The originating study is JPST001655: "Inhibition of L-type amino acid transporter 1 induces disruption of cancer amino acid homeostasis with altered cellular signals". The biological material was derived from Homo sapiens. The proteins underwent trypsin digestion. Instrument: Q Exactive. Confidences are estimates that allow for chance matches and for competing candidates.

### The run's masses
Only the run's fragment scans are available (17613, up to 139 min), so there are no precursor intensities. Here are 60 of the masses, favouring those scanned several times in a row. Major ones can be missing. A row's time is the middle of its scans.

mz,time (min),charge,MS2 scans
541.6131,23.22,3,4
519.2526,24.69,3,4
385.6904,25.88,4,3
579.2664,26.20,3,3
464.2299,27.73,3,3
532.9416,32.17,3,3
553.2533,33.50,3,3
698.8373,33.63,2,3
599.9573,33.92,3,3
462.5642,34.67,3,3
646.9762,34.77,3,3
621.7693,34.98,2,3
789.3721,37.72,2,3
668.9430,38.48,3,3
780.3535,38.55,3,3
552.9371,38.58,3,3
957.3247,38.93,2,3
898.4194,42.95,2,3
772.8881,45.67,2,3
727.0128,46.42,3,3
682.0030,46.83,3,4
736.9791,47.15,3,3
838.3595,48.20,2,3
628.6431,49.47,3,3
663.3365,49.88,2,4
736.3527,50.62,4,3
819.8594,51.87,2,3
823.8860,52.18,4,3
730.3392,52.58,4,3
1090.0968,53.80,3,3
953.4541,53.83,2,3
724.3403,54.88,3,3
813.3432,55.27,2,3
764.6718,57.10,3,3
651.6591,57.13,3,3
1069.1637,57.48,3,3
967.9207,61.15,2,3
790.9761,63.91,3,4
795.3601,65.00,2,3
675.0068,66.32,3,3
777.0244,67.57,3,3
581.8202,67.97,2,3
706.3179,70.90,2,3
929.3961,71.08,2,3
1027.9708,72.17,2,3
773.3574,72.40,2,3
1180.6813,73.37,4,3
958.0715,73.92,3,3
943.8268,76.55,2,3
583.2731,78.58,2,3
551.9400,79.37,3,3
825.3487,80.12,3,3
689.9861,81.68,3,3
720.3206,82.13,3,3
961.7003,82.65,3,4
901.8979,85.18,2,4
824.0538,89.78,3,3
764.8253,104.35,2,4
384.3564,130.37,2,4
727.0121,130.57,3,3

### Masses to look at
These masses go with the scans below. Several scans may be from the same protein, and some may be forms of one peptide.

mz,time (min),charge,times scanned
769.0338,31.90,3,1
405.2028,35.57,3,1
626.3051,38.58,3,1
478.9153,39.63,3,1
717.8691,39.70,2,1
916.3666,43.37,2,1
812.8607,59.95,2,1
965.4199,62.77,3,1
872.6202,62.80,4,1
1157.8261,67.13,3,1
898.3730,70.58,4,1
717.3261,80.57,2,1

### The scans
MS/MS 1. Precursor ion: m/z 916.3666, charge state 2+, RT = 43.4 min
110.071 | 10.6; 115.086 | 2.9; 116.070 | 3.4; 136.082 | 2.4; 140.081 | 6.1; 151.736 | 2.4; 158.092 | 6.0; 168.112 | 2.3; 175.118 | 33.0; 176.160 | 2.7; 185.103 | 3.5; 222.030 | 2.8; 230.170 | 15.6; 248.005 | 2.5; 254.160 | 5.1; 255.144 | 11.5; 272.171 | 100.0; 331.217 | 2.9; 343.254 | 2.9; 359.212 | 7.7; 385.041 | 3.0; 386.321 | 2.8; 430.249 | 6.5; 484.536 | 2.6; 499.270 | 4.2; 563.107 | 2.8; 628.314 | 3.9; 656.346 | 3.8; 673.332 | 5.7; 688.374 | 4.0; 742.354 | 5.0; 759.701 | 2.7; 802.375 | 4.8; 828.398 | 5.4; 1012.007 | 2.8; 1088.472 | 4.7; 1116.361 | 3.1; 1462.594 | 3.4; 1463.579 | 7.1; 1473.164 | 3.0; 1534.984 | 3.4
Match: [TMT6plex]-EAS[Phospho]ENETDMEDPR
ID confidence: probable
Protein: Nesprin-2 (SYNE2, Q8WXH0)
What each peak is: 158.092 y1-NH3, 175.118 y1, 230.170 cleaved tag, 254.160 y2-H2O, 255.144 y2-NH3, 272.171 y2, 331.217 a1, 359.212 b1, 430.249 b2, 499.270 b3-H3PO4, 628.314 b4-H3PO4, 742.354 b5-H3PO4, 1462.594 b11-H3PO4

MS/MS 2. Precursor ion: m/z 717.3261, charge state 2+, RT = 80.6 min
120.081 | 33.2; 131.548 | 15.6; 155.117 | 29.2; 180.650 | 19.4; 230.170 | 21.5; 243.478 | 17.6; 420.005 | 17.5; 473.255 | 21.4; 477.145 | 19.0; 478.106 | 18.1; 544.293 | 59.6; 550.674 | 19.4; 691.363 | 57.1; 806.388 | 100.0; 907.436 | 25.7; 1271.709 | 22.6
Match: [TMT6plex]-DQAFDTLS[Phospho]LD
ID confidence: secure
Protein: Pleckstrin homology-like domain family B member 2 (PHLDB2, Q86SQ0)
What each peak is: 120.081 imm F, 230.170 cleaved tag, 473.255 b2, 544.293 b3, 691.363 b4, 806.388 b5, 907.436 b6

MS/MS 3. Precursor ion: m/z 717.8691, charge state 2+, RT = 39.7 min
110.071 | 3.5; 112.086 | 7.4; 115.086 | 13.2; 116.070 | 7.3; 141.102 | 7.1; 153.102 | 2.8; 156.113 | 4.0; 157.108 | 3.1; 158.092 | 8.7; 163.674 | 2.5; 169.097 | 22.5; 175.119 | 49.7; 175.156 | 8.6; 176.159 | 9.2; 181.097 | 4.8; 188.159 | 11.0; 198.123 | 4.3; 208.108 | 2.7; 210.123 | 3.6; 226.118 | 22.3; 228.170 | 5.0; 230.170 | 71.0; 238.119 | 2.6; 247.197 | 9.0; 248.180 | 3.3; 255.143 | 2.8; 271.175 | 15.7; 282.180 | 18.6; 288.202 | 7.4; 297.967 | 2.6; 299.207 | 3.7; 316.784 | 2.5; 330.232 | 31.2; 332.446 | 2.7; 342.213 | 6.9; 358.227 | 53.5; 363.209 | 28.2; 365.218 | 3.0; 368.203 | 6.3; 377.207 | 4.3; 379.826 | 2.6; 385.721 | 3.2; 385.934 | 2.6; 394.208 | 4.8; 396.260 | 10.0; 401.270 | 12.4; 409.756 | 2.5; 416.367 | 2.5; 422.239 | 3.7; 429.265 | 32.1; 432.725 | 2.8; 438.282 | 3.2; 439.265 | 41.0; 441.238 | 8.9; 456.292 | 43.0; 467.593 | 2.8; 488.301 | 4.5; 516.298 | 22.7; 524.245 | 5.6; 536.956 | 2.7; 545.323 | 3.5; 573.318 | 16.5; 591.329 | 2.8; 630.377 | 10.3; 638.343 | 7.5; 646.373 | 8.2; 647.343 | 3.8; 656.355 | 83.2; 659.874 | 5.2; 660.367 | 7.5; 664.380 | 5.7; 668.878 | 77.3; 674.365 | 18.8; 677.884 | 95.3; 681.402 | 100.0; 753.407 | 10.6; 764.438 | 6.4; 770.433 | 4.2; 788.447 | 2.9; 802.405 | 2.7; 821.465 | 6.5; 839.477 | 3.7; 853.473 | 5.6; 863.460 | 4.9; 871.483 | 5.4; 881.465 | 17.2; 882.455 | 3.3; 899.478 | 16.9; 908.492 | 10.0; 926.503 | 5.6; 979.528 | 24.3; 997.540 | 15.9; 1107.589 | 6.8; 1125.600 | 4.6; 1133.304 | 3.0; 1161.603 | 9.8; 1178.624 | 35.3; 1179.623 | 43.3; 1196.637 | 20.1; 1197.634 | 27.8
Match: [TMT6plex]-QASGT[Phospho]PQPALR
ID confidence: secure
Protein: Pleckstrin homology-like domain family B member 2 (PHLDB2, Q86SQ0)
What each peak is: 112.086 imm R-NH3, 141.102 int PA-CO, 157.108 y1-H2O, 158.092 y1-NH3, 169.097 int PA, 175.119 y1, 198.123 int PQ-CO, 226.118 int PQ, 230.170 cleaved tag, 271.175 y2-NH3, 282.180 int PAL, 288.202 y2, 330.232 a1, 342.213 y3-NH3, 358.227 b1, 394.208 int PQPA, 401.270 a2, 429.265 b2, 438.282 y4-H2O, 439.265 y4-NH3, 456.292 y4, 488.301 a3, 516.298 b3, 545.323 a4, 573.318 b4, 656.355 b5-H3PO4, 664.380 y6-NH3, 668.878 precursor-H3PO4++, 681.402 y6, 753.407 b6-H3PO4, 764.438 y7-H3PO4, 821.465 y8-H3PO4, 881.465 b7-H3PO4, 908.492 y9-H3PO4, 979.528 y10-H3PO4

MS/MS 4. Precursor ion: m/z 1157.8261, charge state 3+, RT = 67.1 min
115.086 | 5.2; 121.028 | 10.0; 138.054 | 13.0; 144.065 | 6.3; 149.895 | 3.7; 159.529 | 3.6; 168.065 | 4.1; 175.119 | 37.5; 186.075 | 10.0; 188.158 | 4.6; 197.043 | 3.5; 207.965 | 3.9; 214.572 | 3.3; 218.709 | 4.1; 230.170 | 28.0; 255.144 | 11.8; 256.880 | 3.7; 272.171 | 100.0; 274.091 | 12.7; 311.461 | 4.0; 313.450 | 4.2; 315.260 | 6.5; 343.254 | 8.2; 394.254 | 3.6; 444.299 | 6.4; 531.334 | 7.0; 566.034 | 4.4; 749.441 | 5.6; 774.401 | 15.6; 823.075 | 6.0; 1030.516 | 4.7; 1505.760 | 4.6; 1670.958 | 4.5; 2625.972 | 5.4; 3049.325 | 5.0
Match: [TMT6plex]-LTSC[Carbamidomethyl]T[Phospho]PGLEDEK[TMT6plex]EAS[Phospho]ENETDMEDPR
ID confidence: uncertain
Close rivals: [TMT6plex]-LTSC[Carbamidomethyl]T[Phospho]PGLEDEK[TMT6plex]EASENET[Phospho]DMEDPR (uncertain)
The site of the modification is ambiguous.
Protein: Nesprin-2 (SYNE2, Q8WXH0)
What each peak is (top candidate): 175.119 y1, 230.170 cleaved tag, 255.144 y2-NH3, 272.171 y2, 315.260 a1, 343.254 b1, 444.299 b2, 531.334 b3, 774.401 b5-H3PO4

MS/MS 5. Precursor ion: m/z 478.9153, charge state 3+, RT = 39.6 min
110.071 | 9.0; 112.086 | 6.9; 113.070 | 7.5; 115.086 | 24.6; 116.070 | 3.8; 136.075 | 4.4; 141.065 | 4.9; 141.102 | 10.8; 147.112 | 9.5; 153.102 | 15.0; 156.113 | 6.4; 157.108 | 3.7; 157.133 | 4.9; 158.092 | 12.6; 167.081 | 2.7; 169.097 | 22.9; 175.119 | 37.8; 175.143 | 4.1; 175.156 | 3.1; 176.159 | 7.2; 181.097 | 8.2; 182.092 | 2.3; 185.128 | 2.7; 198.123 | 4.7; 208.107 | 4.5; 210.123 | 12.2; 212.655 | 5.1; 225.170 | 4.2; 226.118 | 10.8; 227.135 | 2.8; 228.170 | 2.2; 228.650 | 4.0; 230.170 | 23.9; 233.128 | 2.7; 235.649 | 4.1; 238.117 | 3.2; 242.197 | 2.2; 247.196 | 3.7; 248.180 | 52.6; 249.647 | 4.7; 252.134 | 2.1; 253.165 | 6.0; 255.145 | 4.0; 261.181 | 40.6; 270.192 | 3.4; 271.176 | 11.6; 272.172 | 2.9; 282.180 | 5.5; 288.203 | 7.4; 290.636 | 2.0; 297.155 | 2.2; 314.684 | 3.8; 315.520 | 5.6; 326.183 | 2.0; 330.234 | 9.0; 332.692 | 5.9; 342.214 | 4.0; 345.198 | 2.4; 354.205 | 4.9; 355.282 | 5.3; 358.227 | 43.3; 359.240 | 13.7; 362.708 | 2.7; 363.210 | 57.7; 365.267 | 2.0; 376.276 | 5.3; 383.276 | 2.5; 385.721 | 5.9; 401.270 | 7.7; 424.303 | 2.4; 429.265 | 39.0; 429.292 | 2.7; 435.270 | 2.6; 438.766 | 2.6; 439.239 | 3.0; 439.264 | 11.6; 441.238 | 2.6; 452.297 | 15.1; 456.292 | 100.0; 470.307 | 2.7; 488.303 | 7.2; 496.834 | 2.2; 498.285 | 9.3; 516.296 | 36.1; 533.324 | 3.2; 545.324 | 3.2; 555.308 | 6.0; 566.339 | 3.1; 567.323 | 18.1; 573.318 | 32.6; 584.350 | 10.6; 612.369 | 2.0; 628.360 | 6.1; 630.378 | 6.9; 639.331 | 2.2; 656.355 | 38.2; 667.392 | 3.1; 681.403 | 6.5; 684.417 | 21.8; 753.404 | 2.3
The same neutral mass as scan 3, in a different charge state and at about the same time. Shared peaks include that scan's b1, b2, b3, b4, y1, y2, y4 and y6.
Match: [TMT6plex]-QASGT[Phospho]PQPALR
ID confidence: secure
Protein: Pleckstrin homology-like domain family B member 2 (PHLDB2, Q86SQ0)
What each peak is: 112.086 imm R-NH3, 141.102 int PA-CO, 157.108 y1-H2O, 157.133 int AL-CO, 158.092 y1-NH3, 169.097 int PA, 175.119 y1, 185.128 int AL, 198.123 int PQ-CO, 226.118 int PQ, 228.650 y4++, 230.170 cleaved tag, 270.192 y2-H2O, 271.176 y2-NH3, 282.180 int PAL, 288.203 y2, 297.155 int QPA, 330.234 a1, 332.692 y6-NH3++, 342.214 y3-NH3, 358.227 b1, 359.240 y3, 401.270 a2, 429.265 b2, 439.264 y4-NH3, 456.292 y4, 488.303 a3, 498.285 b3-H2O, 516.296 b3, 545.324 a4, 555.308 b4-H2O, 567.323 y5-NH3, 573.318 b4, 584.350 y5, 656.355 b5-H3PO4, 681.403 y6, 753.404 b6-H3PO4

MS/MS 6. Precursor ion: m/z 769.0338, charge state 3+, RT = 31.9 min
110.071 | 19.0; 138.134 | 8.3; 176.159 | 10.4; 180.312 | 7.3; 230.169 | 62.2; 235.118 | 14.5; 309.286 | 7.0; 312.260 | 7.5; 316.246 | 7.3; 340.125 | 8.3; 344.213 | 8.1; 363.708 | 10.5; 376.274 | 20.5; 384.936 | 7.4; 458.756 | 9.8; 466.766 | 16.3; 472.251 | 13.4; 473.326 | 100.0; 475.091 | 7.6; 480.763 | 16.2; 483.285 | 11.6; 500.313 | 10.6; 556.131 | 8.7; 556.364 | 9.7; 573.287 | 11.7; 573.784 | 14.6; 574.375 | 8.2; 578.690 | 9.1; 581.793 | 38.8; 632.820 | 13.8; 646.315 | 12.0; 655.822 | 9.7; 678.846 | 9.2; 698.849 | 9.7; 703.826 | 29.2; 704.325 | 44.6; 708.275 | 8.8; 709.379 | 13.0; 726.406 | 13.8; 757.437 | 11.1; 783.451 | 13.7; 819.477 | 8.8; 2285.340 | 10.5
Match: [TMT6plex]-NRPEPHSDEN[Deamidated]GS[Phospho]TTPK[TMT6plex]
ID confidence: probable
Protein: CCAAT/enhancer-binding protein zeta (CEBPZ, Q03701)
What each peak is: 110.071 imm H, 230.169 cleaved tag, 235.118 int PH, 340.125 int HSD, 344.213 b1, 363.708 b4++, 376.274 y1, 472.251 b6-NH3++, 473.326 y2, 480.763 b6++, 483.285 b2-NH3, 500.313 b2, 556.364 y3-H2O, 574.375 y3, 581.793 b8++, 646.315 b9++, 703.826 b10++, 704.325 b10++ iso1, 709.379 b4-NH3, 726.406 b4

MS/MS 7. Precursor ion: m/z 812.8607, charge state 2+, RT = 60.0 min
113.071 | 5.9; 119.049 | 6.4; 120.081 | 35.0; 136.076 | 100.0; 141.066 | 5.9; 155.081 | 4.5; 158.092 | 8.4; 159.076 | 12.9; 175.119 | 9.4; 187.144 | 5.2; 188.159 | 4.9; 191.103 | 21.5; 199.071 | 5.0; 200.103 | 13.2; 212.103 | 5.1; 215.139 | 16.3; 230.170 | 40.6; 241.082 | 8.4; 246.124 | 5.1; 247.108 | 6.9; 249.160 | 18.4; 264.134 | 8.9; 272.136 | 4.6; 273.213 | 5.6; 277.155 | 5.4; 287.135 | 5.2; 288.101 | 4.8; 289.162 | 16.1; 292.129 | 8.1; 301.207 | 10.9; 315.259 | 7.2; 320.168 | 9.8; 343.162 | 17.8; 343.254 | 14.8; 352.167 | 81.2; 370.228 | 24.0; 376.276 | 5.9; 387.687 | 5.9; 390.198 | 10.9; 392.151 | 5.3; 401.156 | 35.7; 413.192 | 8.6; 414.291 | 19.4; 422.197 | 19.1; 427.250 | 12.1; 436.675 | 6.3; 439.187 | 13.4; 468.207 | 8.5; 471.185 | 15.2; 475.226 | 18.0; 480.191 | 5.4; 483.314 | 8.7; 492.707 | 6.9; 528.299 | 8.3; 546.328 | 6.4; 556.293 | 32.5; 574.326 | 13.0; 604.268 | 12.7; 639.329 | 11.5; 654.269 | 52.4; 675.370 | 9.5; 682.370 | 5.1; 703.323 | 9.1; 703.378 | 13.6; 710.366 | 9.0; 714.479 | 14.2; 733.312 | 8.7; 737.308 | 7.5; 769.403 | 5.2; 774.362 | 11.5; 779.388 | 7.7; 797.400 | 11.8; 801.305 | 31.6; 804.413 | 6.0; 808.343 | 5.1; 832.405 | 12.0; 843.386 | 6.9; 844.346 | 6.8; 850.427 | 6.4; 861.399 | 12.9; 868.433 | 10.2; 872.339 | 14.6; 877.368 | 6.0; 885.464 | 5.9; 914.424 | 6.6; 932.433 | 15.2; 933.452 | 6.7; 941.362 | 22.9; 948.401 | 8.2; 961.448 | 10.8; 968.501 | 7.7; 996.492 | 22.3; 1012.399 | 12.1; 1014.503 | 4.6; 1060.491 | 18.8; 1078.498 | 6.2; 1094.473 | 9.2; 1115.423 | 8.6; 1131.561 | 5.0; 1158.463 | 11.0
Match: [TMT6plex]-AS[Phospho]GEM[Oxidation]ASAQYITA
ID confidence: secure
Protein: Ubiquitin carboxyl-terminal hydrolase 14 (USP14, P54578)
What each peak is: 136.076 imm Y, 191.103 y2, 230.170 cleaved tag, 273.213 a1, 287.135 int SAQ, 301.207 b1, 370.228 b2-H3PO4, 427.250 b3-H3PO4, 468.207 b2, 556.293 b4-H3PO4, 654.269 b4, 703.323 b5-H3PO4, 737.308 b5-CH4SO, 774.362 b6-H3PO4, 801.305 b5, 808.343 b6-CH4SO, 844.346 a6, 861.399 b7-H3PO4, 872.339 b6, 932.433 b8-H3PO4, 941.362 b7-H2O, 1012.399 b8-H2O, 1060.491 b9-H3PO4, 1094.473 b9-CH4SO, 1158.463 b9

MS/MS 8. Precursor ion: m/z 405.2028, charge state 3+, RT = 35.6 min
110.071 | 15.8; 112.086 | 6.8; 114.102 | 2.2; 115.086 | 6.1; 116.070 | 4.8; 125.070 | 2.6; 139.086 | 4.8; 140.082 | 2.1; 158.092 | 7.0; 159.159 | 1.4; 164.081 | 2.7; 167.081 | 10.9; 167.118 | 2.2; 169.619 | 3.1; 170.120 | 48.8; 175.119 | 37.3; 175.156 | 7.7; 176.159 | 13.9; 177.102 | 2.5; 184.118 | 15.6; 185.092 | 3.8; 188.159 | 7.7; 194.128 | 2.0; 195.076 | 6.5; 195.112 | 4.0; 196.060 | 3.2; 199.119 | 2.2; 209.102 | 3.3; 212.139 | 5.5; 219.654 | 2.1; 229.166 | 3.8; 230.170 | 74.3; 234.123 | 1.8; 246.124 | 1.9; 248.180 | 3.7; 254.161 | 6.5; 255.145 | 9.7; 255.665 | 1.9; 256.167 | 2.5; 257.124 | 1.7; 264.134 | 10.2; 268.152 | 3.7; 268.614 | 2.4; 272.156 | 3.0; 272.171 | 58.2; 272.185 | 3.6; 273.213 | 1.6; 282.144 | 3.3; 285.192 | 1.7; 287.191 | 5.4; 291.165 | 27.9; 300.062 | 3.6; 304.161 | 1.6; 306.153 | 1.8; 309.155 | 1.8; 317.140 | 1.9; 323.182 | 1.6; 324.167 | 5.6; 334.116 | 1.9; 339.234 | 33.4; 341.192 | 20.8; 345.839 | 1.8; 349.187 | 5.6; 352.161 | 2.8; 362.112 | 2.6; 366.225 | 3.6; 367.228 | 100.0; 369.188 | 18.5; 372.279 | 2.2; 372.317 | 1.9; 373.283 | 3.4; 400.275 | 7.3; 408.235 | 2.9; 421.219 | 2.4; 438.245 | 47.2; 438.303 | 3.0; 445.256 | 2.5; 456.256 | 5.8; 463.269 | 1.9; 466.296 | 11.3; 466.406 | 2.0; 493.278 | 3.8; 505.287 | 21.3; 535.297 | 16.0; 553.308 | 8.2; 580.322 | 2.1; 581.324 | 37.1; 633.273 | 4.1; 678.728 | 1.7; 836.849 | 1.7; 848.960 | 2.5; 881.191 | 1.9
Match: [TMT6plex]-HVDPPS[Phospho]PR
ID confidence: secure
Protein: Spermatogenesis-associated protein 6 (SPATA6, Q9NWH7)
What each peak is: 110.071 imm H, 112.086 imm R-NH3, 158.092 y1-NH3, 167.118 int PP-CO, 175.119 y1, 184.118 b1++, 195.112 int PP, 230.170 cleaved tag, 254.161 y2-H2O, 255.145 y2-NH3, 268.152 y5-H3PO4++, 268.614 y4++, 272.171 y2, 291.165 b3++, 317.140 y5++, 339.234 a1, 341.192 y3-H3PO4, 362.112 int PPS[Phospho], 367.228 b1, 438.245 y4-H3PO4, 438.303 a2, 466.296 b2, 535.297 y5-H3PO4, 581.324 b3, 633.273 y5

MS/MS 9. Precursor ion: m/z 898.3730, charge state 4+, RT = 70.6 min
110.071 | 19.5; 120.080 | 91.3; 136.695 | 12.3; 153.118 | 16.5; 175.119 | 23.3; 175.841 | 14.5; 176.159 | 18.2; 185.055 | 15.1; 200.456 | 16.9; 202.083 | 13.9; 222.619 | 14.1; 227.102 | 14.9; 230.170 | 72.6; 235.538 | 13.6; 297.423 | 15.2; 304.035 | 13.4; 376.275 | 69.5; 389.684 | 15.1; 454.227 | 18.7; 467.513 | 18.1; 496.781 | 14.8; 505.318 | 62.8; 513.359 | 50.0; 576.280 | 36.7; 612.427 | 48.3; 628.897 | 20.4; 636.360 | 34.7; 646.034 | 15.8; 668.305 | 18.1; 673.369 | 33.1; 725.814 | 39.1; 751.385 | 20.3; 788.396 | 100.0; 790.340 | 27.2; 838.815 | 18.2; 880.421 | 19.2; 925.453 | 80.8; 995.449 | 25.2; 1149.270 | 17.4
Match: [TMT6plex]-SQLDDHPES[Phospho]DDEENFIDANDDEDMEK[TMT6plex]
ID confidence: secure
Protein: CCAAT/enhancer-binding protein zeta (CEBPZ, Q03701)
What each peak is: 110.071 imm H, 120.080 imm F, 227.102 int PE, 230.170 cleaved tag, 376.275 y1, 454.227 b6-H2O++, 505.318 y2, 576.280 b8++, 636.360 y3, 668.305 b10-H3PO4++, 673.369 b4, 725.814 b11-H3PO4++, 751.385 y4, 788.396 b5, 790.340 b12-H3PO4++, 880.421 y5, 925.453 b6, 995.449 y6

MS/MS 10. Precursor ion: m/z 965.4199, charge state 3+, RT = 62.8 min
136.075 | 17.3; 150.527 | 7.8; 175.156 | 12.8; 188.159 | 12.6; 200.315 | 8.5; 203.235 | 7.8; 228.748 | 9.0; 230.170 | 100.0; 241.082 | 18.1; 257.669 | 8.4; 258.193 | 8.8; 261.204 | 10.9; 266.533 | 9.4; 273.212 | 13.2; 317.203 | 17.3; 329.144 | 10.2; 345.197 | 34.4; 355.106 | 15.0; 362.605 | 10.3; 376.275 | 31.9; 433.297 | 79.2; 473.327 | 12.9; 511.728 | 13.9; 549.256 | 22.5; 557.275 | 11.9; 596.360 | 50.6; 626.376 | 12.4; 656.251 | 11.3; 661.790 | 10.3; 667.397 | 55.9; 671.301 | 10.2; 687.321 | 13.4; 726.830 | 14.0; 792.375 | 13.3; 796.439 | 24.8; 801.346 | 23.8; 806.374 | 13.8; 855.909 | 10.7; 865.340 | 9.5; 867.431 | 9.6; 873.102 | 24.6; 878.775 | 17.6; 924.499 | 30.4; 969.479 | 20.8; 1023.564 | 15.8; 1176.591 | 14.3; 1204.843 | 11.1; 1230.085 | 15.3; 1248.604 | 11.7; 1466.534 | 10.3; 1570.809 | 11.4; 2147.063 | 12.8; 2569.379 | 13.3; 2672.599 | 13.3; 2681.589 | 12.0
Match: [TMT6plex]-DM[Oxidation]EEDRASSS[Phospho]S[Phospho]GTIVQEAYGK[TMT6plex]
ID confidence: outside chance
Close rivals: [TMT6plex]-DM[Oxidation]EEDRASS[Phospho]S[Phospho]SGTIVQEAYGK[TMT6plex] (outside chance); [TMT6plex]-DM[Oxidation]EEDRASS[Phospho]SS[Phospho]GTIVQEAYGK[TMT6plex] (outside chance); [TMT6plex]-DM[Oxidation]EEDRAS[Phospho]SS[Phospho]SGTIVQEAYGK[TMT6plex] (outside chance)
The site of the modification is ambiguous.
Protein: Nesprin-2 (SYNE2, Q8WXH0), if the peptide is right
What each peak is (top candidate): 136.075 imm Y, 230.170 cleaved tag, 317.203 a1, 329.144 int QEA, 345.197 b1, 376.275 y1, 433.297 y2, 557.275 b3-CH4SO, 596.360 y3, 667.397 y4, 796.439 y5, 801.346 b5-CH4SO, 865.340 b5, 924.499 y6, 1023.564 y7

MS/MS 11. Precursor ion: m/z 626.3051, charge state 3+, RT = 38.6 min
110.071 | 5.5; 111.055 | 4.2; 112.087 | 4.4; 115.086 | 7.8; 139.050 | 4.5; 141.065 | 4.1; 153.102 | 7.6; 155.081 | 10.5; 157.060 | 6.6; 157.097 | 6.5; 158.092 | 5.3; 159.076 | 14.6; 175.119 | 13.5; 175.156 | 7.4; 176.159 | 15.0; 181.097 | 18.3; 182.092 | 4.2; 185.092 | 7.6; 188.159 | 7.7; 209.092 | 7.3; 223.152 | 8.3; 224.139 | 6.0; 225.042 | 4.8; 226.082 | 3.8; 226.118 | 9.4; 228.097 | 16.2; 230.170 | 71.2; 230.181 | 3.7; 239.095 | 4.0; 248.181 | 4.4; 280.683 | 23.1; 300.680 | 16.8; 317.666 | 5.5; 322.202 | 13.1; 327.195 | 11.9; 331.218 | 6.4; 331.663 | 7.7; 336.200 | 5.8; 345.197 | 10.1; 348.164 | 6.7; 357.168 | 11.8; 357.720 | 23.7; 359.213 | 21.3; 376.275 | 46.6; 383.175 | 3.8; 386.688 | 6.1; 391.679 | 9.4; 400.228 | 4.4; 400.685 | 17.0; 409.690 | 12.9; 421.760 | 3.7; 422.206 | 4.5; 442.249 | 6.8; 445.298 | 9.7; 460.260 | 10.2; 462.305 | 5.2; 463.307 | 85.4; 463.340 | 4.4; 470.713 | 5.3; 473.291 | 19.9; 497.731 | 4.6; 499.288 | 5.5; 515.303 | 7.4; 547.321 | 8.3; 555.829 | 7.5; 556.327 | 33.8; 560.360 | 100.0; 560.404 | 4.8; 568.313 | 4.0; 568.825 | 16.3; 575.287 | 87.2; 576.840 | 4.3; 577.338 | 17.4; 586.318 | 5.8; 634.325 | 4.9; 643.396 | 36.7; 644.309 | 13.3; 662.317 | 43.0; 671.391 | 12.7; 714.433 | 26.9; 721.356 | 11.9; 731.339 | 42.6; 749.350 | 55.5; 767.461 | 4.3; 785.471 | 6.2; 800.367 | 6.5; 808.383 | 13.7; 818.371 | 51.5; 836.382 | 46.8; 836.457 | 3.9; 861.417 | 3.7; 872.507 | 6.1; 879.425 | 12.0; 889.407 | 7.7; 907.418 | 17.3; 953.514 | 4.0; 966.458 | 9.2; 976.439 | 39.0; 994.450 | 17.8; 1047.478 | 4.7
Match: [TMT6plex]-ETDSSSASAAT[Phospho]PSK[TMT6plex]
ID confidence: secure
Protein: Ubiquitin carboxyl-terminal hydrolase 14 (USP14, P54578)
What each peak is: 141.065 int SA-H2O, 157.097 int PS-CO, 159.076 int SA, 185.092 int PS, 223.152 y2-H2O++, 230.170 cleaved tag, 280.683 y3++, 322.202 y4-H3PO4++, 331.218 a1, 357.720 y5-H3PO4++, 359.213 b1, 376.275 y1, 442.249 b2-H2O, 445.298 y2-H2O, 460.260 b2, 463.307 y2, 560.360 y3, 575.287 b3, 634.325 a4, 643.396 y4-H3PO4, 644.309 b4-H2O, 662.317 b4, 714.433 y5-H3PO4, 721.356 a5, 731.339 b5-H2O, 749.350 b5, 785.471 y6-H3PO4, 808.383 a6, 818.371 b6-H2O, 836.382 b6, 872.507 y7-H3PO4, 879.425 a7, 889.407 b7-H2O, 907.418 b7, 966.458 a8, 976.439 b8-H2O, 994.450 b8, 1047.478 b9-H2O

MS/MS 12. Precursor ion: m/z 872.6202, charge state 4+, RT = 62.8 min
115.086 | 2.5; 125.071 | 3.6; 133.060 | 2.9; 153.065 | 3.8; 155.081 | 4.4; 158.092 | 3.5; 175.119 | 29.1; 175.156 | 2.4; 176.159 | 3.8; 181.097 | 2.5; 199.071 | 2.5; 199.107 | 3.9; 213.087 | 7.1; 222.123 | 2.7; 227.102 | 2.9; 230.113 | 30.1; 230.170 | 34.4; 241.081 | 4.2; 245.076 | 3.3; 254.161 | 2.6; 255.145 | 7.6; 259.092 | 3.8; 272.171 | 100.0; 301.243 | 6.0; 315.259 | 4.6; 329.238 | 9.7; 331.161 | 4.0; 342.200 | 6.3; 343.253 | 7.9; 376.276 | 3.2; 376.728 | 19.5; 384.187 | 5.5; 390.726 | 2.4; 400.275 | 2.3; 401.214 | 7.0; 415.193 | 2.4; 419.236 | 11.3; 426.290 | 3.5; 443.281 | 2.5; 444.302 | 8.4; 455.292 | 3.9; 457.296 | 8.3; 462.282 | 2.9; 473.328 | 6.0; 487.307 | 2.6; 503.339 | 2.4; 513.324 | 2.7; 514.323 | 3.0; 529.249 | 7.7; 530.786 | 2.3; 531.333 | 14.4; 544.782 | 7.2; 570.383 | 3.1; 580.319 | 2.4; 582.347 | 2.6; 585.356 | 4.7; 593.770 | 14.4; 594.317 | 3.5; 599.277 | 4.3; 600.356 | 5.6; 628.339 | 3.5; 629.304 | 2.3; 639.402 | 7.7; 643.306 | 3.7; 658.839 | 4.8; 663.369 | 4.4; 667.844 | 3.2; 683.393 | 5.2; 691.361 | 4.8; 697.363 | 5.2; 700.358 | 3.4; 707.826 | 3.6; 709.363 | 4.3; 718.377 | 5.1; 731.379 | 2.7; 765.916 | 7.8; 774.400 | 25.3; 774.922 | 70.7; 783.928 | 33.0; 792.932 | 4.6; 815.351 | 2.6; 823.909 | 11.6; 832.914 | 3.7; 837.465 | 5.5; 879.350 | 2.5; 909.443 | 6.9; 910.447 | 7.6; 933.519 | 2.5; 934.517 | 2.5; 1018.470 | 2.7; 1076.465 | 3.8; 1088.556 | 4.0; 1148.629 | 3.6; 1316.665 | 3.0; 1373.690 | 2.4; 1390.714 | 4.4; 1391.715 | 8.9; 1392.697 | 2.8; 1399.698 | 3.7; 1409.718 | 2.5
Match: [TMT6plex]-LTSC[Carbamidomethyl]T[Phospho]PGLEDEK[TMT6plex]EAS[Phospho]ENETDM[Oxidation]EDPR
ID confidence: probable
Protein: Nesprin-2 (SYNE2, Q8WXH0)
What each peak is: 158.092 y1-NH3, 175.119 y1, 230.170 cleaved tag, 254.161 y2-H2O, 255.145 y2-NH3, 272.171 y2, 315.259 a1, 343.253 b1, 426.290 b2-H2O, 444.302 b2, 503.339 a3, 513.324 b3-H2O, 531.333 b3, 599.277 y5-CH4SO, 663.369 a4, 691.361 b4, 731.379 int EDEK[TMT6plex], 774.400 b5-H3PO4, 815.351 y7-CH4SO, 879.350 y7

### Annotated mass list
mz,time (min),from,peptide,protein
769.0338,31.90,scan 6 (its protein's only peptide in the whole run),[TMT6plex]-NRPEPHSDEN[Deamidated]GS[Phospho]TTPK[TMT6plex],CEBPZ (rests on one peptide)
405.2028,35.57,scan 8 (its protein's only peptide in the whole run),[TMT6plex]-HVDPPS[Phospho]PR,SPATA6 (rests on one peptide)
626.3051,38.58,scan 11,[TMT6plex]-ETDSSSASAAT[Phospho]PSK[TMT6plex],USP14
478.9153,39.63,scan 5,[TMT6plex]-QASGT[Phospho]PQPALR,PHLDB2
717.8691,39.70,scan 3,[TMT6plex]-QASGT[Phospho]PQPALR,PHLDB2
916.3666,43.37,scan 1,[TMT6plex]-EAS[Phospho]ENETDMEDPR,SYNE2
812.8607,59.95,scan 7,[TMT6plex]-AS[Phospho]GEM[Oxidation]ASAQYITA,USP14
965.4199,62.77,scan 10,[TMT6plex]-DM[Oxidation]EEDRASSS[Phospho]S[Phospho]GTIVQEAYGK[TMT6plex] (only a guess),"SYNE2, if the peptide is right"
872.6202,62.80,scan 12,[TMT6plex]-LTSC[Carbamidomethyl]T[Phospho]PGLEDEK[TMT6plex]EAS[Phospho]ENETDM[Oxidation]EDPR,SYNE2
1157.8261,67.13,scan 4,[TMT6plex]-LTSC[Carbamidomethyl]T[Phospho]PGLEDEK[TMT6plex]EAS[Phospho]ENETDMEDPR (site uncertain),SYNE2
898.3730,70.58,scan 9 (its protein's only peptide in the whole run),[TMT6plex]-SQLDDHPES[Phospho]DDEENFIDANDDEDMEK[TMT6plex],CEBPZ (rests on one peptide)
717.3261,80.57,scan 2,[TMT6plex]-DQAFDTLS[Phospho]LD,PHLDB2

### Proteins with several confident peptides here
- Scans 1, 4 and 12: 2 peptides of Nesprin-2 (SYNE2, Q8WXH0). These scans cover residues 6347-6371 of its 6885 residues. Scan 10 may belong here too.
- Scans 2, 3 and 5: 2 peptides of Pleckstrin homology-like domain family B member 2 (PHLDB2, Q86SQ0). These scans cover residues 400-410 and 998-1007 of its 1253 residues.
- Scans 6 and 9: 2 peptides of CCAAT/enhancer-binding protein zeta (CEBPZ, Q03701). These scans cover residues 143-158 and 621-646 of its 1054 residues.
- Scans 7 and 11: 2 peptides of Ubiquitin carboxyl-terminal hydrolase 14 (USP14, P54578). These scans cover residues 142-154 and 225-238 of its 494 residues.